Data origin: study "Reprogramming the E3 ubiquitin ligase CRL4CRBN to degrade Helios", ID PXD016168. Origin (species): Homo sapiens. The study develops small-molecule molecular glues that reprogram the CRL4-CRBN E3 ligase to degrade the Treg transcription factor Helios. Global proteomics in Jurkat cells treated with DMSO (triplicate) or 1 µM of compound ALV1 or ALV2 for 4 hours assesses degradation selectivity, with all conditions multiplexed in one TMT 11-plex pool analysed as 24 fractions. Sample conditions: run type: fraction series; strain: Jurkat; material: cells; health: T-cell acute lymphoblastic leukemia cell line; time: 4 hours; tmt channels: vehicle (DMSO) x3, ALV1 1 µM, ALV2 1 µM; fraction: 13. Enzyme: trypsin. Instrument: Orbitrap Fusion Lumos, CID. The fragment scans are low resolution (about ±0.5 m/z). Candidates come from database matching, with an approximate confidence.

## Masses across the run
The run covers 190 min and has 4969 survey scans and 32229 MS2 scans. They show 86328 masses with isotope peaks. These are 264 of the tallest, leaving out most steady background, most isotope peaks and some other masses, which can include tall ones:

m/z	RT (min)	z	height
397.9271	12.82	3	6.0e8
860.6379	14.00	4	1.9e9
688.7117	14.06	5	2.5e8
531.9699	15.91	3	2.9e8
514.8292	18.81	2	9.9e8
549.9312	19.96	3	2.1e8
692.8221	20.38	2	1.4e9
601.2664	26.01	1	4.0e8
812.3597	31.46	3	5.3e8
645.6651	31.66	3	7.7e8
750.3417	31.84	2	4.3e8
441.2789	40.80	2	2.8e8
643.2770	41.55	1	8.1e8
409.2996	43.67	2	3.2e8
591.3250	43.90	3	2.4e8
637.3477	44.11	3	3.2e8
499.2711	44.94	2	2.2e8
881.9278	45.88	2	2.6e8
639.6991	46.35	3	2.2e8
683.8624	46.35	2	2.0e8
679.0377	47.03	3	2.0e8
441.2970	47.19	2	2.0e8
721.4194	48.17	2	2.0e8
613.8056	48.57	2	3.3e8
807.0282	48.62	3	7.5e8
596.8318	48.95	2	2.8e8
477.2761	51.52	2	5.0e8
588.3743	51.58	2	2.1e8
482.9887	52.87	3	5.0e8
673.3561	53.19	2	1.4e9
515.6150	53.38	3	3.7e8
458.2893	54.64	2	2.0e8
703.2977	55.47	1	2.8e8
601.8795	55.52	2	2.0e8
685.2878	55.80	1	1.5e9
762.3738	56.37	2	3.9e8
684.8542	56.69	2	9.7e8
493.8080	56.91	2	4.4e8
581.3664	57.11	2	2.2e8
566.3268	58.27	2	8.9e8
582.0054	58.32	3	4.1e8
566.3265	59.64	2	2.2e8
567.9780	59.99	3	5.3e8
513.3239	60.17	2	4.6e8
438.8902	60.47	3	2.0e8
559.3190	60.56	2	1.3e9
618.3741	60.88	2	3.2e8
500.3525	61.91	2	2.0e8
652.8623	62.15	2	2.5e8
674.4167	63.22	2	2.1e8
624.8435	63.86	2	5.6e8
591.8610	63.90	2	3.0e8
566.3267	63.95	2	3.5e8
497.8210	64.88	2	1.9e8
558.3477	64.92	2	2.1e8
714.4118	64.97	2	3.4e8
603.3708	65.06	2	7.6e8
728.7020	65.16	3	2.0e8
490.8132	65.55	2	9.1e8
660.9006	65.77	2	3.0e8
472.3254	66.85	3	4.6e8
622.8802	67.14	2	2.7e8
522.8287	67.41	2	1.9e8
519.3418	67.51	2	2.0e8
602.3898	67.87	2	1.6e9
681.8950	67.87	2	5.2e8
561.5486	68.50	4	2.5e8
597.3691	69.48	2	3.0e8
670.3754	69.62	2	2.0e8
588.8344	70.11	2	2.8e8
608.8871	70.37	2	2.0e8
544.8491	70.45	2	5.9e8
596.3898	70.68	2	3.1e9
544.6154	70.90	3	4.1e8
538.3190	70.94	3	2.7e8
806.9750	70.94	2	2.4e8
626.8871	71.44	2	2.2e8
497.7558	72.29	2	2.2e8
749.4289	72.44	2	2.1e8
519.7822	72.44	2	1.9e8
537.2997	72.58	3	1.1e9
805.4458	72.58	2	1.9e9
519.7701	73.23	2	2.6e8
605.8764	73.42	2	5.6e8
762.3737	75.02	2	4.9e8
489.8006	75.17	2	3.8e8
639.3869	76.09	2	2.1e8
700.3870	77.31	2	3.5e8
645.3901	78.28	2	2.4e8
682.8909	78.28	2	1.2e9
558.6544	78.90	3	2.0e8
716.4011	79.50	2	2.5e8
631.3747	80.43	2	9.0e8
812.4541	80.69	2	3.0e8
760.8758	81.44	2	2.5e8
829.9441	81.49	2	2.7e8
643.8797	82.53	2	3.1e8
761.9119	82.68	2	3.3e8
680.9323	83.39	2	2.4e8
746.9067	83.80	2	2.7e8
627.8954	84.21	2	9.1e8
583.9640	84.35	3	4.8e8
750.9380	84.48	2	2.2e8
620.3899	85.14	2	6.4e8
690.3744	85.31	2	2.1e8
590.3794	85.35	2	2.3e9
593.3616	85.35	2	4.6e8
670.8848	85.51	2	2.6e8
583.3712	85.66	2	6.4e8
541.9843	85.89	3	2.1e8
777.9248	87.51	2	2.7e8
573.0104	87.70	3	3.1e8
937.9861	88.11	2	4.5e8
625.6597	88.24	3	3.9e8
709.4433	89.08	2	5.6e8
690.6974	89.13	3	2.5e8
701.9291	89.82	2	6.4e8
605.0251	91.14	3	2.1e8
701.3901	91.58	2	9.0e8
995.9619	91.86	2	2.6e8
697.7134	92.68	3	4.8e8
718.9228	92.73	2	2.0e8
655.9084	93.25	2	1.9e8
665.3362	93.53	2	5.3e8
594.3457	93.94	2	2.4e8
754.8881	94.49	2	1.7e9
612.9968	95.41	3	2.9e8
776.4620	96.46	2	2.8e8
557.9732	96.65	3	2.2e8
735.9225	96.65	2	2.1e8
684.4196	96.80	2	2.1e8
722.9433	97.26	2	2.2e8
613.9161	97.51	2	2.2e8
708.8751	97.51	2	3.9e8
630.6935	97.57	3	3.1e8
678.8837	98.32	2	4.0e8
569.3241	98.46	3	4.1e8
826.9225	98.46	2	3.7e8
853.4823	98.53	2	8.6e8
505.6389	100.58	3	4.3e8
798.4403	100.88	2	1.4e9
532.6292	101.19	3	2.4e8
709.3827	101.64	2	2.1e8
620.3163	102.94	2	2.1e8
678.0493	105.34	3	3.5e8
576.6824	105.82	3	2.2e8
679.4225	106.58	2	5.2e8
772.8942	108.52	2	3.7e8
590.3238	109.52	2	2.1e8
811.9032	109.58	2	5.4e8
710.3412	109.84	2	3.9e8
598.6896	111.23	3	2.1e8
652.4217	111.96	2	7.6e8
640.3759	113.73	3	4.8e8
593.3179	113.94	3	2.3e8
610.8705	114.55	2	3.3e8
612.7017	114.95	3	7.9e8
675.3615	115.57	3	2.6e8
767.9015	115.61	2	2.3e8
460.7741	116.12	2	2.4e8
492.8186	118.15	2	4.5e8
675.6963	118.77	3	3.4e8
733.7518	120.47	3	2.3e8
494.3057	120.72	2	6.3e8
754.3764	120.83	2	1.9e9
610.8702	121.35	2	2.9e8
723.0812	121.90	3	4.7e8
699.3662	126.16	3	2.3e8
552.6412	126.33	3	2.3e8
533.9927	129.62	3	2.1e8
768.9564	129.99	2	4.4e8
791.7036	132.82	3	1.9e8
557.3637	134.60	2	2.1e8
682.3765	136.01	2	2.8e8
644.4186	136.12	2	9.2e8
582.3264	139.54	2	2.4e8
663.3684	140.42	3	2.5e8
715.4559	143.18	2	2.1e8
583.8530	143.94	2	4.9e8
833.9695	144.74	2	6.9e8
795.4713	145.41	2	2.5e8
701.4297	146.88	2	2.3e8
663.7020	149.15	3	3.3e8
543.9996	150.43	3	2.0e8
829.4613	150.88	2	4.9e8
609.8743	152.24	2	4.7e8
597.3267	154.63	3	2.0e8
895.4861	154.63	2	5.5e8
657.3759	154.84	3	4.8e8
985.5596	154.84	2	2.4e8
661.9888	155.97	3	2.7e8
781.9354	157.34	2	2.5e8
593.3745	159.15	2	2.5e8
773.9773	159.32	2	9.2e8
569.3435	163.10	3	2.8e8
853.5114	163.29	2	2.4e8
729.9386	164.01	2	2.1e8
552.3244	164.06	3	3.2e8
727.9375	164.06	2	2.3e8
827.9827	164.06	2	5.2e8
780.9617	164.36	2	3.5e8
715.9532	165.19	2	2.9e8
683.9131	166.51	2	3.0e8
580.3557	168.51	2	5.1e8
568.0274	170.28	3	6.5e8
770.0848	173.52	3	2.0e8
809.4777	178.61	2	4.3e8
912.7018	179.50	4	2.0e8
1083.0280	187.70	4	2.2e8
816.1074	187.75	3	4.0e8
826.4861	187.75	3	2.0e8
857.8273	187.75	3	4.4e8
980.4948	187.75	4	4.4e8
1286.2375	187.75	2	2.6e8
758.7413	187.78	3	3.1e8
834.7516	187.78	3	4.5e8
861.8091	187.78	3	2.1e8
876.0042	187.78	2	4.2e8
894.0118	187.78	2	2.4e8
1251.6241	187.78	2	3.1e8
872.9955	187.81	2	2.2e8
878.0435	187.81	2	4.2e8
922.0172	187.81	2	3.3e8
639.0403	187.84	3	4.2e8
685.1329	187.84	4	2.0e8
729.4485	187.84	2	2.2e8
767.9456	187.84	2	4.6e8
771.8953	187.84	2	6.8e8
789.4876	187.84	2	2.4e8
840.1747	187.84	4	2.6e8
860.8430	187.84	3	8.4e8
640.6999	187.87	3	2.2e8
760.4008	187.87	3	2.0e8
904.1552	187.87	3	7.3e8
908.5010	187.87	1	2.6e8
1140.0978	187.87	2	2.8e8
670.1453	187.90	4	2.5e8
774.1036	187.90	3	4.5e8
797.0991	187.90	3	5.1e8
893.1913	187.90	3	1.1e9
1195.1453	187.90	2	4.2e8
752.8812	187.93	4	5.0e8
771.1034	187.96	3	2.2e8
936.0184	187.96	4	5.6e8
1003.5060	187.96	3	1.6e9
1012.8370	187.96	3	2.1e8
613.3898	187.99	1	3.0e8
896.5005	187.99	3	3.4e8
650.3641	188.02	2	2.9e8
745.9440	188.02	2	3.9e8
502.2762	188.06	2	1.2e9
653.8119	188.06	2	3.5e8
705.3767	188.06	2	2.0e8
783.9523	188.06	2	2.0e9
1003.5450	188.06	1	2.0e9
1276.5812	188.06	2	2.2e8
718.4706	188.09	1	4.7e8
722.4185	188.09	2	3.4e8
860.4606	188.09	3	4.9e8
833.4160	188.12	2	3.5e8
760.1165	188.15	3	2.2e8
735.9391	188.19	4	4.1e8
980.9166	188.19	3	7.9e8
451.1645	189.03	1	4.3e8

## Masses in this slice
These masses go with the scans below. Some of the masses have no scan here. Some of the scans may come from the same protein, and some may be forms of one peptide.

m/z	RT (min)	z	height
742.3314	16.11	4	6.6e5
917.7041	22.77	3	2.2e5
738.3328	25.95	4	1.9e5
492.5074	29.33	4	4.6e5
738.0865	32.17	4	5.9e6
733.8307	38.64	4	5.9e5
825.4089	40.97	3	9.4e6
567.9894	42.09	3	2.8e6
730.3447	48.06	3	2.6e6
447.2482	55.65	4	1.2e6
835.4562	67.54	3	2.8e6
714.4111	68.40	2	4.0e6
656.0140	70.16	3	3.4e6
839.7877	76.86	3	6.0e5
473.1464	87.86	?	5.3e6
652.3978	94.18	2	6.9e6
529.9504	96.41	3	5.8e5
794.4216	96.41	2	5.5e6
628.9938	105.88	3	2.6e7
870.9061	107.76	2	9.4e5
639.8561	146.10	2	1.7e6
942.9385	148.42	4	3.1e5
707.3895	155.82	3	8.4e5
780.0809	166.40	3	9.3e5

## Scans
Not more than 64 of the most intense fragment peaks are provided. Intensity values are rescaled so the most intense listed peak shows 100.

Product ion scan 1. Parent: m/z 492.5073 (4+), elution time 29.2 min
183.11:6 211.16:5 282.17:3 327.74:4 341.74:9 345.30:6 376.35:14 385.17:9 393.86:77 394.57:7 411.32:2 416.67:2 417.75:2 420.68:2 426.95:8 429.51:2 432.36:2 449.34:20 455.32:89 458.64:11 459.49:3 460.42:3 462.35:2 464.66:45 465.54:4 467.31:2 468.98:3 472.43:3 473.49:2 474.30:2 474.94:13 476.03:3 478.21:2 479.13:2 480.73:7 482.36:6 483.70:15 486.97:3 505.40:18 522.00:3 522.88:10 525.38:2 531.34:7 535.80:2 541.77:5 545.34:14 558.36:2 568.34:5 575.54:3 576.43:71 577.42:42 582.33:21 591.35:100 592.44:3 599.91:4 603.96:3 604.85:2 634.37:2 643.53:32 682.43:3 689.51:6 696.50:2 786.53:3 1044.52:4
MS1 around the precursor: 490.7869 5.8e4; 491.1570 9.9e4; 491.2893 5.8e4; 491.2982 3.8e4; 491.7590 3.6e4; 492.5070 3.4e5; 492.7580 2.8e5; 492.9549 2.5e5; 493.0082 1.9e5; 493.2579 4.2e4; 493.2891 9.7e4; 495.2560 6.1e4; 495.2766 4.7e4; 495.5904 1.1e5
Best match: (tmt)-DSLHSC(cam)DHPLAEK(tmt)
Certainty: confident, 99%
Close rivals: none in contention
From: S phase cyclin A-associated protein in the endoplasmic reticulum (SCAPER, Q9BY12)
Marked peaks: y1 376.35 | y2 505.40 | y3 576.43 | y4 689.51 | y5 786.53 | y5(2+) 393.86 | y6(2+) 462.35 | y8(2+) 599.91 | y9(2+) 643.53 | y10(3+) 474.94 | b1 345.30 | b2 432.36 | b3 545.34 | b4 682.43 | b4(2+) 341.74 | b5(2+) 385.17 | b7 1044.52 | b7(2+) 522.88 | b8(2+) 591.35 | b10(3+) 464.66 | y3-18 558.36 | b8-18(2+) 582.33 | b10-18(3+) 458.64

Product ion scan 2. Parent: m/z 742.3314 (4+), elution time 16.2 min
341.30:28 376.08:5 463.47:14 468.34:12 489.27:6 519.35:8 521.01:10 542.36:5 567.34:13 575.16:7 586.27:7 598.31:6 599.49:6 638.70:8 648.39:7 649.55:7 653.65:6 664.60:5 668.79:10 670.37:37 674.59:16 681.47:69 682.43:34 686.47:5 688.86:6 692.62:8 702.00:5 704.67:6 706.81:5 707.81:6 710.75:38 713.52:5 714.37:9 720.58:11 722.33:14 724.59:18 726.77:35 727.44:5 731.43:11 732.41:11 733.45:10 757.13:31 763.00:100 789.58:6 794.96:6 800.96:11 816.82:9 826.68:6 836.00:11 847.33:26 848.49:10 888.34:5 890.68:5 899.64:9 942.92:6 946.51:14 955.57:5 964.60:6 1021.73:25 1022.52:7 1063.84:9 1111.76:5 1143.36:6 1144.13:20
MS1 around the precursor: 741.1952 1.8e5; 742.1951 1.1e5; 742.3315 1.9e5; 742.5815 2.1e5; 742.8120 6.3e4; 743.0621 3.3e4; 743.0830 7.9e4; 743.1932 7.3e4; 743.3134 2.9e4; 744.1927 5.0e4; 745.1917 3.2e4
Best match: (tmt)-THVNPM(ox)DEEENEVNHVN(deam)GEQENR
Certainty: likely, 75%
Close rivals: (tmt)-THVNPM(ox)DEEENEVNHVNGEQEN(deam)R - unlikely, 10%; (tmt)-THVNPM(ox)DEEENEVNHVNGEQ(deam)ENR - unlikely, 5%
From: WD repeat-containing protein 48 (WDR48, Q8TAF3)
Marked peaks for the first candidate: y6 732.41 | y7 847.33 | y8 946.51 | y9(2+) 542.36 | y10(2+) 599.49 | y12(2+) 713.52 | y15(2+) 899.64 | y17(2+) 1021.73 | y20(3+) 800.96 | b2 468.34 | b3 567.34 | b4 681.47 | b4(2+) 341.30 | b6(2+) 463.47 | b7(2+) 521.01 | b12(2+) 836.00 | b15(3+) 674.59 | y6-18 or b10(2+) 714.37 | b4 M+1 682.43 | y7 M+1 848.49

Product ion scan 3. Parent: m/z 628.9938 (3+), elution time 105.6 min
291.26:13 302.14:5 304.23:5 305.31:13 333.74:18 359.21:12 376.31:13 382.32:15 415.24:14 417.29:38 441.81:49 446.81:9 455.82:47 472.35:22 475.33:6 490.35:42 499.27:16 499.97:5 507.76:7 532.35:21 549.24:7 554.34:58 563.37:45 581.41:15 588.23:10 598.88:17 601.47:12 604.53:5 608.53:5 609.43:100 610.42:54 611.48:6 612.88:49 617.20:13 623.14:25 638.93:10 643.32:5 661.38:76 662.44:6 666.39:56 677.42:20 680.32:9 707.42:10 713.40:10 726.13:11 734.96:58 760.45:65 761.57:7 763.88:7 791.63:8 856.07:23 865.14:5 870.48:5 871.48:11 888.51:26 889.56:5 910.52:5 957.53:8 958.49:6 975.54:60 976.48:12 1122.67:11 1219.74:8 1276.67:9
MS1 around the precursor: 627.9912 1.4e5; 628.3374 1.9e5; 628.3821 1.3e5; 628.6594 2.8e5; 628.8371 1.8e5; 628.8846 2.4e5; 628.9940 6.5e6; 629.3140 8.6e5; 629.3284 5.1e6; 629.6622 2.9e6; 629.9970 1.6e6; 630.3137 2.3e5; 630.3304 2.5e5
Best match: (tmt)-ELHGPFSQVEDLER
Certainty: confident, 99%
Close rivals: none in contention
From: Kinesin-like protein KIF22 (KIF22, Q14807)
Marked peaks: y2 304.23 | y3 417.29 | y4 532.35 | y5 661.38 | y6 760.45 | y7 888.51 | y8 975.54 | y9 1122.67 | y10 1219.74 | y11 1276.67 | y11(2+) 638.93 | y12(2+) 707.42 | y13(2+) 763.88 | b1 359.21 | b2 472.35 | b3 609.43 | b3(2+) 305.31 | b4 666.39 | b4(2+) 333.74 | b5(2+) 382.32 | b6 910.52 | b6(2+) 455.82 | b7(2+) 499.27 | b8(2+) 563.37 | b9(2+) 612.88 | b10(2+) 677.42 | b11(2+) 734.96 | b12(2+) 791.63 | b13(2+) 856.07 | y5-18 643.32 | y7-18 870.48 | y7-17 871.48 | y8-18 957.53 | y10-18(2+) 601.47 | b7-18(2+) 490.35 | b8-18(2+) 554.34 | b11-18(2+) 726.13 | a3 581.41 | precursor-18(3+) 623.14 | y5 M+1 662.44 | y6 M+1 761.57 | y7 M+1 889.56 | y8 M+1 976.48

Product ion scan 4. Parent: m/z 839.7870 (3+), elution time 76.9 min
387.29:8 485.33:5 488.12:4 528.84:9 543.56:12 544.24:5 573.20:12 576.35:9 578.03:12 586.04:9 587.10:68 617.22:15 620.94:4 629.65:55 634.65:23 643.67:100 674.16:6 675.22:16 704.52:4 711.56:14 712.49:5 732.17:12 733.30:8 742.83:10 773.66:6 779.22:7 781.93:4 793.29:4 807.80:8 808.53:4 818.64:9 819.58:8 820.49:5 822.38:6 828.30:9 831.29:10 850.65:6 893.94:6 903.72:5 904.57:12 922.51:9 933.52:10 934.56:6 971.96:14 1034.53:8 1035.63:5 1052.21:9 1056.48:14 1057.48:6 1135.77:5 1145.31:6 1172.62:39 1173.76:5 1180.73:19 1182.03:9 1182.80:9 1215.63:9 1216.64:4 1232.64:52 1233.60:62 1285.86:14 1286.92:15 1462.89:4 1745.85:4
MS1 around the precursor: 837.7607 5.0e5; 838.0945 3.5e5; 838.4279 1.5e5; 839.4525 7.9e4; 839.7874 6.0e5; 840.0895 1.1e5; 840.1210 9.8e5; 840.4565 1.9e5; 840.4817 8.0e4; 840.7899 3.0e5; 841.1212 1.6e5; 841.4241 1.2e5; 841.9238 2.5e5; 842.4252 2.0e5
Best match: (tmt)-WK(tmt)PSQSLPTTNSGVSAQDR
Certainty: confident, 99%
Close rivals: none in contention
From: Enhancer of filamentation 1 (NEDD9, Q14511)
Marked peaks: y5 576.35 | y9 933.52 | y10 1034.53 | y11 1135.77 | y12 1232.64 | y12(2+) 617.22 | b2 773.66 | b2(2+) 387.29 | b5(2+) 543.56 | b6(2+) 587.10 | b7 1285.86 | b7(2+) 643.67 | b9(2+) 742.83 | b10(2+) 793.29 | b13(2+) 922.51 | b14(2+) 971.96 | y12-17 1215.63 | b6-18(2+) 578.03 | b18(2+) or b6 1172.62 | y9 M+1 934.56 | y10 M+1 1035.63 | y12-17 M+1 1216.64

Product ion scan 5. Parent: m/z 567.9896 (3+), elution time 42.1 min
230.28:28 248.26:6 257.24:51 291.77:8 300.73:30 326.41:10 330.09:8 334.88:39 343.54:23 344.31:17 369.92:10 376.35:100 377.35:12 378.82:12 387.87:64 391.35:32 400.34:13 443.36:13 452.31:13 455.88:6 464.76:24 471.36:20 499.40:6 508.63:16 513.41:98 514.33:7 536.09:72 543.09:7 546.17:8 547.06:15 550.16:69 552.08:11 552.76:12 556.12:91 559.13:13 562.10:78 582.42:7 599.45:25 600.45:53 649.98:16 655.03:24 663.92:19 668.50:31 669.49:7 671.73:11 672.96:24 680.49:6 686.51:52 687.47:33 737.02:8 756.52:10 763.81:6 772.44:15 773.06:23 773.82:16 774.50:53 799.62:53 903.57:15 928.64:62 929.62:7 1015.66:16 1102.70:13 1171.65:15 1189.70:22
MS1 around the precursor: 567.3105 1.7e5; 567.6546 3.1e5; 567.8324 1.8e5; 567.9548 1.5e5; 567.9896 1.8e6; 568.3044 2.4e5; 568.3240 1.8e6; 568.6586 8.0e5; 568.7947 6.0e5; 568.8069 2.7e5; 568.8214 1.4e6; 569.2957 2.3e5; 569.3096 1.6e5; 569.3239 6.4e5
Best match: (tmt)-LQQSLESSSHK(tmt)
Certainty: confident, 99%
Close rivals: none in contention
From: Protein Daple (CCDC88C, Q9P219)
Marked peaks: y1 376.35 | y2 513.41 | y2(2+) 257.24 | y3 600.45 | y4 687.47 | y5 774.50 | y5(2+) 387.87 | y6 903.57 | y6(2+) 452.31 | y8(2+) 552.76 | y10(2+) 680.49 | b2 471.36 | b3 599.45 | b4 686.51 | b5 799.62 | b5(2+) 400.34 | b6 928.64 | b6(2+) 464.76 | b7 1015.66 | b8 1102.70 | b8(2+) 552.08 | b9 1189.70 | b10(2+) 663.92 | y5-18 756.52 | y5-18(2+) 378.82 | b4-18 668.50 | b5-18(2+) 391.35 | b6-18(2+) 455.88 | b7-18(2+) 499.40 | b8-18(2+) 543.09 | b9-18 1171.65 | b10-18(2+) 655.03 | a2 or y6-18(2+) 443.36 | b7(2+) or y7(2+) 508.63 | precursor-18(3+) 562.10 | y1 M+1 377.35 | y2 M+1 514.33 | b6 M+1 929.62

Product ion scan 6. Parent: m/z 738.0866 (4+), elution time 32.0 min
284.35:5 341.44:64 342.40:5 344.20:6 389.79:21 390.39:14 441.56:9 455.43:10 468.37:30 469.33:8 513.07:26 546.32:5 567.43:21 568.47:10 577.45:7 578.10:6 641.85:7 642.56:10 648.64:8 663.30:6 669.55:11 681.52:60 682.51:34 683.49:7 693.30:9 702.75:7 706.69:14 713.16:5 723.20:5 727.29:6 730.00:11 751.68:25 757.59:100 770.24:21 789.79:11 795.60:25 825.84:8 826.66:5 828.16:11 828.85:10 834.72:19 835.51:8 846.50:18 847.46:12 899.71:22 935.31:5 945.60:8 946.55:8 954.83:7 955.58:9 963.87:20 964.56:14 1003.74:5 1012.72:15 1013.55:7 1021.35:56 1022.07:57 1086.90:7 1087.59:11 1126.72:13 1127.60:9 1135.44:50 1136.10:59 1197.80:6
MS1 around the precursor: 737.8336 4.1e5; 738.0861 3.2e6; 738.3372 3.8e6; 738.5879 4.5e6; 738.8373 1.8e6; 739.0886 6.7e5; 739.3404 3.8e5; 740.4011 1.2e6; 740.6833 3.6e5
Best match: (tmt)-THVNPMDEEENEVNHVNGEQENR
Certainty: confident, 99%
Close rivals: none in contention
From: WD repeat-containing protein 48 (WDR48, Q8TAF3)
Marked peaks: y4 546.32 | y7 846.50 | y8 945.60 | y11(2+) 648.64 | y12(2+) 713.16 | y13(2+) 770.24 | y14(2+) 834.72 | y16(2+) 963.87 | y17(2+) 1021.35 | y18(2+) 1086.90 | y19(2+) 1135.44 | b2 468.37 | b3 567.43 | b3(2+) 284.35 | b4 681.52 | b4(2+) 341.44 | b5(2+) 389.79 | b6(2+) 455.43 | b7(2+) 513.07 | b8(2+) 577.45 | b9(2+) 641.85 | b10(2+) 706.69 | b12(2+) or y21(3+) 828.16 | b2 M+1 469.33 | b3 M+1 568.47 | b4 M+1 682.51 | y7 M+1 847.46

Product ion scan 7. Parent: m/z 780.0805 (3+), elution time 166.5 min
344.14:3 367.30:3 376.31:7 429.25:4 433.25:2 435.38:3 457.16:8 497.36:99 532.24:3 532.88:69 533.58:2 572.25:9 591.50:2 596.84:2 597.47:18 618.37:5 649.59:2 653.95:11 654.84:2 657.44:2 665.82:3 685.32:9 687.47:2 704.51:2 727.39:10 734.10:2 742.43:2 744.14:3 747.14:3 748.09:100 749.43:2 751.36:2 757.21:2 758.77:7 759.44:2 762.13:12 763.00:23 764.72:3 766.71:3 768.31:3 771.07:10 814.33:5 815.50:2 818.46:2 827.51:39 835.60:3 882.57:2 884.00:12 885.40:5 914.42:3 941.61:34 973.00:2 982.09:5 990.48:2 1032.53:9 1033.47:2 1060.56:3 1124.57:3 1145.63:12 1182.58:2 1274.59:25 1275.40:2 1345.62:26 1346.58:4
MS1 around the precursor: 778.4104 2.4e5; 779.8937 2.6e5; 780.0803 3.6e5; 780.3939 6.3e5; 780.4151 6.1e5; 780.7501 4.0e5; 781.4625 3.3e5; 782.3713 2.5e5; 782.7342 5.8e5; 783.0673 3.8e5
Best match: (ac)-ADDIDIEAM(ox)LEAPYK(tmt)K(tmt)
Certainty: confident, 99%
Close rivals: none in contention
From: RNA-binding protein 39 (RBM39, Q14498)
Marked peaks: y1 376.31 | y2(2+) 367.30 | y4(2+) 497.36 | y5(2+) 532.88 | y6(2+) 597.47 | y7(2+) 653.95 | y8(2+) 727.39 | y9(2+) 763.00 | y10(2+) 827.51 | y11(2+) 884.00 | y12(2+) 941.61 | b3 344.14 | b4 457.16 | b5 572.25 | b6 685.32 | b7 814.33 | b8 885.40 | b9 1032.53 | b10 1145.63 | b11 1274.59 | b12 1345.62 | b15(2+) 982.09 | y10-18(2+) 818.46 | a4 429.25 | b7 M+1 815.50 | b9 M+1 1033.47 | b11 M+1 1275.40 | b12 M+1 1346.58

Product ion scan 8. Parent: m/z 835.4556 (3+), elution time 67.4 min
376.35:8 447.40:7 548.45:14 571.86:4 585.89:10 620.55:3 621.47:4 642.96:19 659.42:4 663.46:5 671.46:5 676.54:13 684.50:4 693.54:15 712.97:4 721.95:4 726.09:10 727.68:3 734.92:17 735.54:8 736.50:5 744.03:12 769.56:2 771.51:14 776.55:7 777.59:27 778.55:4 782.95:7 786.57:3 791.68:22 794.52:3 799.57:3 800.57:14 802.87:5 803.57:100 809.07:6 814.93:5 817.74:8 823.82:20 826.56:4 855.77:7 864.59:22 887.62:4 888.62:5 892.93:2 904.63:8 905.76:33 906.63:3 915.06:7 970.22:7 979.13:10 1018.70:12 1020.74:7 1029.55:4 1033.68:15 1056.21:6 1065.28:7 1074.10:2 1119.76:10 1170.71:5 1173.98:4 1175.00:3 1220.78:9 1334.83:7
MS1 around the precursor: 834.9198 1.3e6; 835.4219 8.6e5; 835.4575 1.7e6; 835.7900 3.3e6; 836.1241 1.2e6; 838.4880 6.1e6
Best match: (tmt)-QSAFLQEHNTTLQTQTAK(tmt)
Certainty: confident, 99%
Close rivals: none in contention
From: Protein Daple (CCDC88C, Q9P219)
Marked peaks: y1 376.35 | y2 447.40 | y3 548.45 | y4 676.54 | y5 777.59 | y6 905.76 | y7 1018.70 | y8 1119.76 | y9 1220.78 | y10 1334.83 | y17(2+) 1074.10 | b4 663.46 | b5 776.55 | b6 904.63 | b7 1033.68 | b8 1170.71 | b8(2+) 585.89 | b9(2+) 642.96 | b10(2+) 693.54 | b11(2+) 744.03 | b12(2+) 800.57 | b13(2+) 864.59 | b14(2+) 915.06 | b15(2+) 979.13 | b16(2+) 1029.55 | y6-17 888.62 | b11-18(2+) 734.92 | b12-18(2+) 791.68 | y5 M+1 778.55 | y6 M+1 906.63

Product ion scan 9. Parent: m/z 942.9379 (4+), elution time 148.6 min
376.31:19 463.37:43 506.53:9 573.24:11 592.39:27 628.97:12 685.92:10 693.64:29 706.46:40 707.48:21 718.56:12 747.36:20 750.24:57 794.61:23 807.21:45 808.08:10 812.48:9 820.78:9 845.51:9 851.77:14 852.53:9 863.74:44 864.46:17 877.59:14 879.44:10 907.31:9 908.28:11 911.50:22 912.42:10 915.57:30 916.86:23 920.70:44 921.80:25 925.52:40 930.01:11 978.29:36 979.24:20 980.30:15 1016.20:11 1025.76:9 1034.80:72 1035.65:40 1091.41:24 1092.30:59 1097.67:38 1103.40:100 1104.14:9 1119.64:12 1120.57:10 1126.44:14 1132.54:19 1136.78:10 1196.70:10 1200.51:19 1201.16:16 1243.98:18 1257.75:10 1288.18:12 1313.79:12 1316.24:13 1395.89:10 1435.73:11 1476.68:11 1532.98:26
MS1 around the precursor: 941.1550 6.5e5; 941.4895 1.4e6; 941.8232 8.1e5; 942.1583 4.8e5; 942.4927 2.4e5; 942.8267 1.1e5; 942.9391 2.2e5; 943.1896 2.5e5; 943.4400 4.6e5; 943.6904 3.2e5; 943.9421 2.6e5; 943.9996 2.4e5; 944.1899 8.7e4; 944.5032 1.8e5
Best match: (tmt)-EFHAGQIEDELNLNDINGC(cam)SSGC(cam)C(cam)LNESK(tmt)
Certainty: confident, 99%
Close rivals: none in contention
From: Protein phosphatase Slingshot homolog 2 (SSH2, Q76I76)
Marked peaks: y1 376.31 | y2 463.37 | y3 592.39 | y4 706.46 | y8 1196.70 | y10(2+) 685.92 | y12(2+) 794.61 | y14(2+) 908.28 | y23(2+) 1435.73 | b9(2+) 628.97 | b10(2+) 693.64 | b11(2+) 750.24 | b12(2+) 807.21 | b13(2+) 863.74 | b14(2+) 920.70 | b15(2+) 978.29 | b16(2+) 1034.80 | b19(2+) 1200.51 | b20(2+) 1243.98 | b23(2+) 1395.89 | b14-18(2+) 911.50 | b16-18(2+) 1025.76 | y4 M+1 707.48

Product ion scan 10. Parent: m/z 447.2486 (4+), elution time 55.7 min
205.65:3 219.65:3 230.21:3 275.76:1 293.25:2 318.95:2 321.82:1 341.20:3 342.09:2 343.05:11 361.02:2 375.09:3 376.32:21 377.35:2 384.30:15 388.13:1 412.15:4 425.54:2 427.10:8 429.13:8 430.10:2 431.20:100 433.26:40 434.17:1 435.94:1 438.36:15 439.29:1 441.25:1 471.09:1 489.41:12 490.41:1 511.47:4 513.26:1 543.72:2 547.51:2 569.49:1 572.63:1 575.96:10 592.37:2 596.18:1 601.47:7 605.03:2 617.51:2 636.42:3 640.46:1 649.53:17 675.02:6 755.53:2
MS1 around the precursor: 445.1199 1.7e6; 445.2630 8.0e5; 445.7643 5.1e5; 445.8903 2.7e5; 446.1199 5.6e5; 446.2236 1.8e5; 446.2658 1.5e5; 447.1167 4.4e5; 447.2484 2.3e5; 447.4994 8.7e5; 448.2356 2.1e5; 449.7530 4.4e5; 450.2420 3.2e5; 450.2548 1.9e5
Best match: (tmt)-AHFGIHEEM(ox)LK(tmt)
Certainty: confident, 99%
Close rivals: none in contention
From: Protein arginine N-methyltransferase 1 (PRMT1, Q99873) (or a close relative)
Marked peaks: y1 376.32 | y2 489.41 | y3 636.42 | y3(2+) 318.95 | y8(2+) 601.47 | y9(2+) 675.02 | b2 438.36 | b2(2+) 219.65 | b7(2+) 511.47 | b8(2+) 575.96 | b8(3+) 384.30 | b9(2+) 649.53 | b9(3+) 433.26 | y1 M+1 377.35 | b2 M+1 439.29 | y2 M+1 490.41

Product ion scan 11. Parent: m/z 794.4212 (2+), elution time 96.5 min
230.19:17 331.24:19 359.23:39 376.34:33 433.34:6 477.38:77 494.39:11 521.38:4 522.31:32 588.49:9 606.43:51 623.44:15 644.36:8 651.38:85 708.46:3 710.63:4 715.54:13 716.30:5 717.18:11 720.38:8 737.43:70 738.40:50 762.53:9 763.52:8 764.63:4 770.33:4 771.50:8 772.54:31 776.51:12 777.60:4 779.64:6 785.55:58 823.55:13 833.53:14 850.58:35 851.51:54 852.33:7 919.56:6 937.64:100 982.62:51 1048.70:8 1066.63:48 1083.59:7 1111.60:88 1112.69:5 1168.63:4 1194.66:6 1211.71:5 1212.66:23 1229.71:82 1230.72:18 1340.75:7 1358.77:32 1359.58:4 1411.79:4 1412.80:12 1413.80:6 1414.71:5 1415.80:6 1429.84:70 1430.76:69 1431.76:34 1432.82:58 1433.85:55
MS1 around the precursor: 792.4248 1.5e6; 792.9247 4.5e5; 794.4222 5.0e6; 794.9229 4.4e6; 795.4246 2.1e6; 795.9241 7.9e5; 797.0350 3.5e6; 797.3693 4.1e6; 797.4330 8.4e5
Best match: (tmt)-EYESLMETK(tmt)
Certainty: confident, 99%
Close rivals: none in contention
From: S phase cyclin A-associated protein in the endoplasmic reticulum (SCAPER, Q9BY12)
Marked peaks: y1 376.34 | y2 477.38 | y3 606.43 | y4 737.43 | y5 850.58 | y6 937.64 | y7 1066.63 | y8 1229.71 | b1 359.23 | b2 522.31 | b3 651.38 | b5 851.51 | b6 982.62 | b7 1111.60 | b8 1212.66 | y3-18 588.49 | y6-18 919.56 | y7-18 1048.70 | y8-18 1211.71 | b4-18 720.38 | b8-18 1194.66 | a1 331.24 | a2 494.39 | a3 623.44 | a5 823.55 | a7 1083.59 | b5-18 or y5-17 833.53 | precursor-18(2+) 785.55 | b5 M+1 852.33 | b7 M+1 1112.69 | y8 M+1 1230.72

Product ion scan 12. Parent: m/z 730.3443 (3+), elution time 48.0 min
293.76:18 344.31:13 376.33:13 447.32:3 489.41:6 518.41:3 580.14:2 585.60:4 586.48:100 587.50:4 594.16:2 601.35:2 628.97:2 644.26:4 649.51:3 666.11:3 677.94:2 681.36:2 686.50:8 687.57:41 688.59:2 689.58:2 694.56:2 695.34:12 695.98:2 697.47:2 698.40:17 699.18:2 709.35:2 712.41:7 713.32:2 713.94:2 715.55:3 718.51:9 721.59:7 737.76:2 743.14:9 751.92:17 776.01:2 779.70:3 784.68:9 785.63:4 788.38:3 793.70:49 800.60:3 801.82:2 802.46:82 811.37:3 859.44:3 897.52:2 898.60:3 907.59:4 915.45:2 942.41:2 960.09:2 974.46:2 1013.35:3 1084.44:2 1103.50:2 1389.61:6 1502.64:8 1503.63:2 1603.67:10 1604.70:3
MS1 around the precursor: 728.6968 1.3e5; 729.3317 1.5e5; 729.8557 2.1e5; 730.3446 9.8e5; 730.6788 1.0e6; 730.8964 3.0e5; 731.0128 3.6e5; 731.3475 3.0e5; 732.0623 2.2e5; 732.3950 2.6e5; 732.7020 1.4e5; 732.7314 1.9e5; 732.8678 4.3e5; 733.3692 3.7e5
Best match: DHANYEEDENGDITPIK(tmt)
Certainty: confident, 99%
Close rivals: none in contention
From: M-phase phosphoprotein 6 (MPHOSPH6, Q99547)
Marked peaks: y1 376.33 | y2 489.41 | y3 586.48 | y3(2+) 293.76 | y4 687.57 | y4(2+) 344.31 | y5 800.60 | y10(2+) 666.11 | b5 601.35 | b7 859.44 | b8 974.46 | b9 1103.50 | b12 1389.61 | b12(2+) 695.34 | b13 1502.64 | b13(2+) 751.92 | b14 1603.67 | b14(2+) 802.46 | b16(2+) 907.59 | y11-18(2+) 721.59 | y15-18(2+) 960.09 | b6-18 712.41 | b14-18(2+) 793.70 | b13-18(2+) or b13-17(2+) 743.14 | y3 M+1 587.50 | y4 M+1 688.59 | b13 M+1 1503.63 | b14 M+1 1604.70

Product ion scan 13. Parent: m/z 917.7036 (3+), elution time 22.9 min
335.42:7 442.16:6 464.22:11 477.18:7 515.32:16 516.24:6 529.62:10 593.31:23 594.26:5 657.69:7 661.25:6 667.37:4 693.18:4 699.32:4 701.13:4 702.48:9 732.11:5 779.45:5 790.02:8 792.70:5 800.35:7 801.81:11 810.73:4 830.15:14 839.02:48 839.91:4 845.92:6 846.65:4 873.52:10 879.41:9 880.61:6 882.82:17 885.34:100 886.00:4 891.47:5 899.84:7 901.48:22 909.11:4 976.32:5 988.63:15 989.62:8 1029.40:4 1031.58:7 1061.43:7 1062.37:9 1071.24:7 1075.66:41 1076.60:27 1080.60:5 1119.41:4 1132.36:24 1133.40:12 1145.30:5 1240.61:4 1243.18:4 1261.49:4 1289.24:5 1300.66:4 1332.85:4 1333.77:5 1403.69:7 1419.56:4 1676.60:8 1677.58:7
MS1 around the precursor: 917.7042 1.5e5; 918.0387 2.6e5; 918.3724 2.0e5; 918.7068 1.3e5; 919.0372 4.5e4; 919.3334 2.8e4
Best match: (tmt)-SPTPSTTSSPC(cam)ASEADS(ph)GEEEC(cam)R
Certainty: probable, 95%
Close rivals: none in contention
From: Protein phosphatase Slingshot homolog 2 (SSH2, Q76I76)
Marked peaks: y3 464.22 | y4 593.31 | y6 779.45 | y9 1132.36 | y10 1261.49 | y12 1419.56 | y14 1676.60 | y14(2+) 839.02 | y17(2+) 976.32 | b3 515.32 | b5 699.32 | b6 800.35 | b7 901.48 | b8 988.63 | b9 1075.66 | b12 1403.69 | b12(2+) 702.48 | b15(2+) 845.92 | b22(2+) 1289.24 | y12-98(2+) 661.25 | y14-98(2+) or y13(2+) 790.02 | b14-18(2+) or b14-17(2+) 801.81 | a7 or y15-18(2+) 873.52 | precursor-98(3+) 885.34 | b3 M+1 516.24 | y4 M+1 594.26 | b8 M+1 989.62 | b9 M+1 1076.60 | y9 M+1 1133.40 | y14 M+1 1677.58

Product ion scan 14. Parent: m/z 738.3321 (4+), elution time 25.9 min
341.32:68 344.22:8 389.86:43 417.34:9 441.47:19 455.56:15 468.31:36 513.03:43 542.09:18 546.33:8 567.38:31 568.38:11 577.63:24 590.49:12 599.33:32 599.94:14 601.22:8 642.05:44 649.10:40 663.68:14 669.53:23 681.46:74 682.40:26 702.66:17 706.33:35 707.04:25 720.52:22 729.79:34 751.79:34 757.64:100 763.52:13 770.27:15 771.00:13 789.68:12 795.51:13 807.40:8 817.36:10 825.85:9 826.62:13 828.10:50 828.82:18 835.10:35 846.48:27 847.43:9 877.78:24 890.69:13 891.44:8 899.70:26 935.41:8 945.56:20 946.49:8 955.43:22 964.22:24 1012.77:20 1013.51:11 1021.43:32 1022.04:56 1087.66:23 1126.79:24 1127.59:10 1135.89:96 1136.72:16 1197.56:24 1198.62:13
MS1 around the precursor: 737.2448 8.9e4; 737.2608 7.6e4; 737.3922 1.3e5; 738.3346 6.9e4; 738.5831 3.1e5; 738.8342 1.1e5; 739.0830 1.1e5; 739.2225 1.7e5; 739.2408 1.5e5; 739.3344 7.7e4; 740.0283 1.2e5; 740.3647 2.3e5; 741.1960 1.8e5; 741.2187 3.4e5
Against scan 6, the neutral mass is about 0.98 Da heavier. The peaks in common include that scan's b10(2+), y4, y11(2+), y13(2+), y14(2+), y16(2+), y17(2+) and y19(2+).
Best match: (tmt)-THVNPMDEEENEVNHVN(deam)GEQENR
Certainty: likely, 65%
Close rivals: (tmt)-THVNPMDEEENEVN(deam)HVNGEQENR - unlikely, 30%
From: WD repeat-containing protein 48 (WDR48, Q8TAF3)
Marked peaks for the first candidate: y4 546.33 | y10 1197.56 | y10(2+) 599.33 | y11(2+) 649.10 | y13(2+) 770.27 | y14(2+) 835.10 | y15(2+) 899.70 | y16(2+) 964.22 | y17(2+) 1021.43 | y19(2+) 1135.89 | y19(3+) 757.64 | y20(3+) 795.51 | b2 468.31 | b3 567.38 | b4 681.46 | b4(2+) 341.32 | b5(2+) 389.86 | b6(2+) 455.56 | b7(2+) 513.03 | b8(2+) 577.63 | b9(2+) 642.05 | b10(2+) 706.33 | b11(2+) 763.52 | b12(2+) 828.10 | b13(2+) 877.78 | b6-18 891.44 | b3 M+1 568.38 | b4 M+1 682.40 | y10 M+1 1198.62

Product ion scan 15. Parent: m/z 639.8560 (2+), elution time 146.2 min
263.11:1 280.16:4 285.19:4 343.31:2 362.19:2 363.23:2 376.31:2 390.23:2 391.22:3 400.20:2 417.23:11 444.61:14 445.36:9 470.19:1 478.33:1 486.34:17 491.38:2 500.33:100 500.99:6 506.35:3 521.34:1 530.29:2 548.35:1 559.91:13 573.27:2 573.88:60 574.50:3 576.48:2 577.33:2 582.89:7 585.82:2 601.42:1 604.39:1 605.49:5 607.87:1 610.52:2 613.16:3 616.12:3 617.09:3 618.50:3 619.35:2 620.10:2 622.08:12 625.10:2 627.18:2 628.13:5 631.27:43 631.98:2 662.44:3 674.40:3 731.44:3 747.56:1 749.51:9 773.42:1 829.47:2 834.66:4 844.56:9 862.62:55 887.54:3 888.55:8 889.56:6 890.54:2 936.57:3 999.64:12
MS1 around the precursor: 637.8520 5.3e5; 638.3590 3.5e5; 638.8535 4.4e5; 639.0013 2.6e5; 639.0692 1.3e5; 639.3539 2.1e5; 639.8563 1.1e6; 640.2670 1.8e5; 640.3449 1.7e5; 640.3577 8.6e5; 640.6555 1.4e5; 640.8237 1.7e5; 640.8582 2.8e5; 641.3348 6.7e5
Best match: (tmt)-LYVGSLHFN
Certainty: confident, 99%
Close rivals: none in contention
From: RNA-binding protein 39 (RBM39, Q14498) (or a close relative)
Marked peaks: y2 280.16 | y3 417.23 | y6 674.40 | y8 936.57 | b2 506.35 | b3 605.49 | b4 662.44 | b5 749.51 | b6 862.62 | b7 999.64 | b7(2+) 500.33 | b8(2+) 573.88 | b5-18 731.44 | b6-18 844.56 | a6 834.66 | precursor-18(2+) 631.27

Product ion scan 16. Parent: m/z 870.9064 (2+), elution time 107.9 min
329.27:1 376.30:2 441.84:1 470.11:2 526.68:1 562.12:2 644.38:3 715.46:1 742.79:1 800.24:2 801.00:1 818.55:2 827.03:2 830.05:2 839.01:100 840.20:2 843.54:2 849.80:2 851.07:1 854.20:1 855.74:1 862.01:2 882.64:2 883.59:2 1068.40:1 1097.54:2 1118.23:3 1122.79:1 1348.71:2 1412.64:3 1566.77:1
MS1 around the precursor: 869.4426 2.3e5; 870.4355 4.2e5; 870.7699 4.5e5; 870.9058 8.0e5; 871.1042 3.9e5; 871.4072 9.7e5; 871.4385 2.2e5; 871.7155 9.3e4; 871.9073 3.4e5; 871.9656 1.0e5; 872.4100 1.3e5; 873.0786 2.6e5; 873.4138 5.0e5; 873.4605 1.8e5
Best match: (tmt)-VWEAQM(ox)WTC(cam)ER
Certainty: probable, 90%
Close rivals: none in contention
From: Aladin (AAAS, Q9NRG9)
Marked peaks: y5(2+) 376.30 | y10 1412.64 | b1 329.27 | b3 644.38 | b4 715.46 | b5 843.54 | b10 1566.77

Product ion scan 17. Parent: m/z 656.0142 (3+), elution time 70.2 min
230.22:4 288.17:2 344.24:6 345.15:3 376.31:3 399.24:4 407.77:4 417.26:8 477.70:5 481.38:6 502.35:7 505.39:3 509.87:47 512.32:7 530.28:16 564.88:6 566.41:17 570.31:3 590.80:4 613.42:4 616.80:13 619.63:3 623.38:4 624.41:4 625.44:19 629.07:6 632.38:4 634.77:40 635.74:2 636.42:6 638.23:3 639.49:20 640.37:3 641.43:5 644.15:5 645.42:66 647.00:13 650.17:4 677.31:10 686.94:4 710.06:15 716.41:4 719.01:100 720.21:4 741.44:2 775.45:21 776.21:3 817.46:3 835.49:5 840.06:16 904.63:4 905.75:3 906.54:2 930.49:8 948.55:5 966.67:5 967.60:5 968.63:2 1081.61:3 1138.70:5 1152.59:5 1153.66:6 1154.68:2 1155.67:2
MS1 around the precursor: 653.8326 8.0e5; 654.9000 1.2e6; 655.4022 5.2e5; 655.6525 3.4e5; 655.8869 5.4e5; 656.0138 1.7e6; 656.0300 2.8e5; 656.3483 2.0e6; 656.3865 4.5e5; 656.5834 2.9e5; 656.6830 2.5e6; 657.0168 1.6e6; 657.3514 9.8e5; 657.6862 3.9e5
Best match: TGEEIFGTIGM(ox)RPNAK(tmt)
Certainty: confident, 99%
Close rivals: none in contention
From: Protein arginine N-methyltransferase 1 (PRMT1, Q99873)
Marked peaks: y1 376.31 | y7(2+) 509.87 | y8(2+) 566.41 | y9(2+) 616.80 | y10(2+) 645.42 | y11(2+) 719.01 | y12(2+) 775.45 | y13(2+) 840.06 | y14(2+) 904.63 | b3 288.17 | b4 417.26 | b5 530.28 | b6 677.31 | b8 835.49 | b9 948.55 | b11 1152.59 | y4-17 641.43 | y11-18(2+) 710.06 | b5-18 512.32 | b7-18 716.41 | b9-18 930.49

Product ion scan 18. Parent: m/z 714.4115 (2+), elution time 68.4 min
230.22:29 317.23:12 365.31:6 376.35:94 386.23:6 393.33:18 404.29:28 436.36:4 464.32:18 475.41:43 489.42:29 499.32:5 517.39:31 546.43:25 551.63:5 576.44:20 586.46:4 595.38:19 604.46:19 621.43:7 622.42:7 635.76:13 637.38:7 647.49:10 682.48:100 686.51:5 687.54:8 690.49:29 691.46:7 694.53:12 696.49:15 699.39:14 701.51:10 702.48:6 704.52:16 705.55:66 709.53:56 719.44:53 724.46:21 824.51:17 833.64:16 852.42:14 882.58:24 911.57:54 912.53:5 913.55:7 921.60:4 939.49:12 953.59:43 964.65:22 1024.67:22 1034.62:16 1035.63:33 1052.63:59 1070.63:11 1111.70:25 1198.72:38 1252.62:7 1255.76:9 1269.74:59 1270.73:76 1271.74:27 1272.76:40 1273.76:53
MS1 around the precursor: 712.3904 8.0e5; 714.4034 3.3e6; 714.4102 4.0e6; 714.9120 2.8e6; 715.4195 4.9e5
Best match: (tmt)-SSISDYAVK(tmt)
Certainty: confident, 99%
Close rivals: none in contention
From: Protein arginine N-methyltransferase 1 (PRMT1, Q99873)
Marked peaks: y2 475.41 | y3 546.43 | y4 709.53 | y5 824.51 | y6 911.57 | y7 1024.67 | y8 1111.70 | b1 317.23 | b2 404.29 | b3 517.39 | b4 604.46 | b5 719.44 | b6 882.58 | b7 953.59 | b8 1052.63 | b2-18 386.23 | b3-18 499.32 | b4-18 586.46 | b5-18 701.51 | b8-18 1034.62 | a3 489.42 | a4 576.44 | y1 or a2 376.35 | precursor-18(2+) 705.55 | b5-18 M+1 702.48 | y6 M+1 912.53

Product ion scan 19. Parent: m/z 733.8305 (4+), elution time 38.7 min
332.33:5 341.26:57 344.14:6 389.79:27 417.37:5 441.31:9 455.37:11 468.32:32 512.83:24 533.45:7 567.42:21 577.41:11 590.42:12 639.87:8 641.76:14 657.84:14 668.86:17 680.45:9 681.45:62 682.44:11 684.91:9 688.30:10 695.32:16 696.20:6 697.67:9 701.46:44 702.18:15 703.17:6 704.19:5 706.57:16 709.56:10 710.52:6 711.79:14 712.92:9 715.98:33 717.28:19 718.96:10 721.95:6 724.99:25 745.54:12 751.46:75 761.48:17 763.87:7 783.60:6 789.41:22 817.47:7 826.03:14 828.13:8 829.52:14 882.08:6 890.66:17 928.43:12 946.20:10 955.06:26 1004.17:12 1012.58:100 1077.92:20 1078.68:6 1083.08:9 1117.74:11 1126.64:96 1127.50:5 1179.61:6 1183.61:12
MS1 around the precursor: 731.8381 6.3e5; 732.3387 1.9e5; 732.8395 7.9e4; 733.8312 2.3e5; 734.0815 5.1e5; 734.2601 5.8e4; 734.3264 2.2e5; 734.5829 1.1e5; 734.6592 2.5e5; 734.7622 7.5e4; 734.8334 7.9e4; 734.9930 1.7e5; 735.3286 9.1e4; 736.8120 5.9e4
Best match: (tmt)-THVNPMDEEENEVNHVNGEQEN(-nh3)R
Certainty: unlikely, 35%
Close rivals: (tmt)-THVNPMDEEENEVNHVN(-nh3)GEQENR - unlikely, 20%; (tmt)-THVNPMDEEENEVNHVNGEQ(-nh3)ENR - unlikely, 15%
From: WD repeat-containing protein 48 (WDR48, Q8TAF3), if the peptide is right
Marked peaks for the first candidate: y7 829.52 | y8 928.43 | y9(2+) 533.45 | y10 1179.61 | y10(2+) 590.42 | y11(2+) 639.87 | y14(2+) 826.03 | y15(2+) 890.66 | y16(2+) 955.06 | y17(2+) 1012.58 | y18(2+) 1077.92 | y19(2+) 1126.64 | y19(3+) 751.46 | y20(2+) 1183.61 | b2 468.32 | b3 567.42 | b4 681.45 | b4(2+) 341.26 | b5(2+) 389.79 | b6(2+) 455.37 | b7(2+) 512.83 | b8(2+) 577.41 | b9(2+) 641.76 | b10(2+) 706.57 | b12(2+) 828.13 | b16(3+) 702.18 | y13(2+) or b5-17 761.48 | b4 M+1 682.44

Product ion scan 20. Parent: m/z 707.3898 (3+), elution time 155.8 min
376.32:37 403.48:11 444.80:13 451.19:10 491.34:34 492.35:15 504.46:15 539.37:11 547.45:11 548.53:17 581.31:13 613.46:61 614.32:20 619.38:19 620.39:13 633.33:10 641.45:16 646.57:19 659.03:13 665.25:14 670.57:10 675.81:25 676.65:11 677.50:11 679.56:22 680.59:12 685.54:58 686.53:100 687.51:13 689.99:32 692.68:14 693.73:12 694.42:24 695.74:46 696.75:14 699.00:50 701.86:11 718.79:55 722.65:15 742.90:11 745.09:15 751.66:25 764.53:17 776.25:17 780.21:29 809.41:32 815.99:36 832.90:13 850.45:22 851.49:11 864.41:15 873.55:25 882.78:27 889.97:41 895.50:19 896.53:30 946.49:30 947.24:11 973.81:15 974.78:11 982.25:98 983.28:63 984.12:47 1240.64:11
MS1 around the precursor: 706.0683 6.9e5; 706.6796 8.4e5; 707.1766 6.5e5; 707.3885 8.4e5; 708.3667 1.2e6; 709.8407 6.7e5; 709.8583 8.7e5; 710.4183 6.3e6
Best match: unidentified

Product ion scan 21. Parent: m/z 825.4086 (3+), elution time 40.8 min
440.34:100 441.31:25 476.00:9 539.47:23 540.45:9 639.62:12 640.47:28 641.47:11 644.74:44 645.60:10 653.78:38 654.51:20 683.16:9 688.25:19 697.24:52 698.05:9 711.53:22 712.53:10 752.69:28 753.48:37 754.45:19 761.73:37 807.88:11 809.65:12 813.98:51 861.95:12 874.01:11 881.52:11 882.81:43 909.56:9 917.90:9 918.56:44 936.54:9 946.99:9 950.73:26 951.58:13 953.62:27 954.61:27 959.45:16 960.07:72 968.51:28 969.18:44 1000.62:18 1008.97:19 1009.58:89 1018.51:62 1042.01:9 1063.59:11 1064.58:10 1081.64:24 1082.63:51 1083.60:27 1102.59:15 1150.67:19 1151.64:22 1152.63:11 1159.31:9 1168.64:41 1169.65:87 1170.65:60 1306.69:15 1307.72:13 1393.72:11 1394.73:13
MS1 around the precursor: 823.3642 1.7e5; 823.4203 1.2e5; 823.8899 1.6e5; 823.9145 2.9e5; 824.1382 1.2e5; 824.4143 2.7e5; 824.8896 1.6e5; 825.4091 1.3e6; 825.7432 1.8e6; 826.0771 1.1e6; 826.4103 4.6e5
Best match: (tmt)-YSGSEAGSLSHSEQNATVPAPR
Certainty: confident, 99%
Close rivals: none in contention
From: Protein phosphatase Slingshot homolog 2 (SSH2, Q76I76)
Marked peaks: y4 440.34 | y5 539.47 | y6 640.47 | y7 711.53 | y9 953.62 | y10 1082.63 | y11 1169.65 | y12 1306.69 | y13 1393.72 | b5 753.48 | b7 881.52 | b9 1081.64 | b10 1168.64 | b13(2+) 761.73 | b15(2+) 882.81 | b16(2+) 917.90 | y9-17 936.54 | b9-18 1063.59 | y12(2+) or b11(2+) 653.78 | b12(2+) or y13(2+) 697.24 | b8 or b17(2+) 968.51 | b10-18 or b21(2+) 1150.67 | y11-18 or b10-17 1151.64 | y4 M+1 441.31 | y5 M+1 540.45 | y6 M+1 641.47 | y7 M+1 712.53 | b5 M+1 754.45 | y10 M+1 1083.60 | y11 M+1 1170.65 | y12 M+1 1307.72

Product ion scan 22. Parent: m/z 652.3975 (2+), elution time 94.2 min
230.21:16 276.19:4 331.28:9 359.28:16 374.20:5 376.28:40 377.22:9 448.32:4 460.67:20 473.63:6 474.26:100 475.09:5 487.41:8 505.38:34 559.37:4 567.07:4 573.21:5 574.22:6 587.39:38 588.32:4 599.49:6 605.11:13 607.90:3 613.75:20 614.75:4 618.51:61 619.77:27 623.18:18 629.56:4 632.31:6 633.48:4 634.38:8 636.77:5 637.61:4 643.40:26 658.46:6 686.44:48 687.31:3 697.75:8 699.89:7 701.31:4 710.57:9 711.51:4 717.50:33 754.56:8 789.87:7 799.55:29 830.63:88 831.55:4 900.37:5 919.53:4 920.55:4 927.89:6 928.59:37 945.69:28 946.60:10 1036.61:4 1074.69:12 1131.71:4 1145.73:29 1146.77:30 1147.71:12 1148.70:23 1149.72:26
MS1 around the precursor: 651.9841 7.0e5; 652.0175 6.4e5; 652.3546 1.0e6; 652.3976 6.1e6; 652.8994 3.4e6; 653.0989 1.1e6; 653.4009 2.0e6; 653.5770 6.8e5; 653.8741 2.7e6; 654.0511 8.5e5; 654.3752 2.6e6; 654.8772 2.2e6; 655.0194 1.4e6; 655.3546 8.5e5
Best match: (tmt)-EDLVLEK(tmt)
Certainty: confident, 99%
Close rivals: none in contention
From: Protein Daple (CCDC88C, Q9P219)
Marked peaks: y1 376.28 | y2 505.38 | y3 618.51 | y4 717.50 | y5 830.63 | y6 945.69 | b1 359.28 | b2 474.26 | b3 587.39 | b4 686.44 | b5 799.55 | b6 928.59 | y2-18 487.41 | a1 331.28 | a3 559.37 | a4 658.46 | precursor-18(2+) 643.40 | y1 M+1 377.22 | b2 M+1 475.09 | b3 M+1 588.32 | b4 M+1 687.31 | y5 M+1 831.55 | y6 M+1 946.60

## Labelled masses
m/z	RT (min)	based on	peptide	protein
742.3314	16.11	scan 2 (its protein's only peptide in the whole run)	(tmt)-THVNPM(ox)DEEENEVNHVN(deam)GEQENR (site uncertain)	WDR48 (rests on one peptide)
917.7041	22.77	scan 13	(tmt)-SPTPSTTSSPC(cam)ASEADS(ph)GEEEC(cam)R	SSH2
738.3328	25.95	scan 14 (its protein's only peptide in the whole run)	(tmt)-THVNPMDEEENEVNHVN(deam)GEQENR (site uncertain)	WDR48 (rests on one peptide)
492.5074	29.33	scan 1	(tmt)-DSLHSC(cam)DHPLAEK(tmt)	SCAPER
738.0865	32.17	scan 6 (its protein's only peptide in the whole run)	(tmt)-THVNPMDEEENEVNHVNGEQENR	WDR48 (rests on one peptide)
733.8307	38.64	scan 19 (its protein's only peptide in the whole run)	(tmt)-THVNPMDEEENEVNHVNGEQEN(-nh3)R (only a guess)	WDR48, if the peptide is right (rests on one peptide)
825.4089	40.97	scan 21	(tmt)-YSGSEAGSLSHSEQNATVPAPR	SSH2
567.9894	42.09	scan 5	(tmt)-LQQSLESSSHK(tmt)	CCDC88C
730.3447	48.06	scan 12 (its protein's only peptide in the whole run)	DHANYEEDENGDITPIK(tmt)	MPHOSPH6 (rests on one peptide)
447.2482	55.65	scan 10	(tmt)-AHFGIHEEM(ox)LK(tmt)	PRMT1 (or a close relative)
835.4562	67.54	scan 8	(tmt)-QSAFLQEHNTTLQTQTAK(tmt)	CCDC88C
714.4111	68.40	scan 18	(tmt)-SSISDYAVK(tmt)	PRMT1
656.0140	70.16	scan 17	TGEEIFGTIGM(ox)RPNAK(tmt)	PRMT1
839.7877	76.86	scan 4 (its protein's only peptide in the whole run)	(tmt)-WK(tmt)PSQSLPTTNSGVSAQDR	NEDD9 (rests on one peptide)
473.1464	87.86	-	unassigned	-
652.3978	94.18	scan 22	(tmt)-EDLVLEK(tmt)	CCDC88C
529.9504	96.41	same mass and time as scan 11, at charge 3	(tmt)-EYESLMETK(tmt)	SCAPER
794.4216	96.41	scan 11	(tmt)-EYESLMETK(tmt)	SCAPER
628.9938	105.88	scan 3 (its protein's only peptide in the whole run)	(tmt)-ELHGPFSQVEDLER	KIF22 (rests on one peptide)
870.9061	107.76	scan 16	(tmt)-VWEAQM(ox)WTC(cam)ER	AAAS
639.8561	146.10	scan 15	(tmt)-LYVGSLHFN	RBM39 (or a close relative)
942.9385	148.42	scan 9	(tmt)-EFHAGQIEDELNLNDINGC(cam)SSGC(cam)C(cam)LNESK(tmt)	SSH2
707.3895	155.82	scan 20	unassigned	-
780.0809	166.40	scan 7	(ac)-ADDIDIEAM(ox)LEAPYK(tmt)K(tmt)	RBM39

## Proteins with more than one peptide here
- Scans 1 and 11: 2 peptides of S phase cyclin A-associated protein in the endoplasmic reticulum (SCAPER, Q9BY12). These scans cover residues 331-343 and 885-893 of its 1400 residues.
- Scans 5, 8 and 22: 3 peptides of Protein Daple (CCDC88C, Q9P219). These scans cover residues 771-781, 912-918 and 1100-1117 of its 2028 residues.
- Scans 7 and 15: 2 peptides of RNA-binding protein 39 (RBM39, Q14498). These scans cover residues 2-17 and 252-260 of its 530 residues. 1 of the peptides could also come from a close relative.
- Scans 9, 13 and 21: 3 peptides of Protein phosphatase Slingshot homolog 2 (SSH2, Q76I76). These scans cover residues 9-31, 536-564 and 937-958 of its 1423 residues.
- Scans 10, 17 and 18: 3 peptides of Protein arginine N-methyltransferase 1 (PRMT1, Q99873). These scans cover residues 58-68, 120-128 and 327-342 of its 371 residues. 1 of the peptides could also come from a close relative.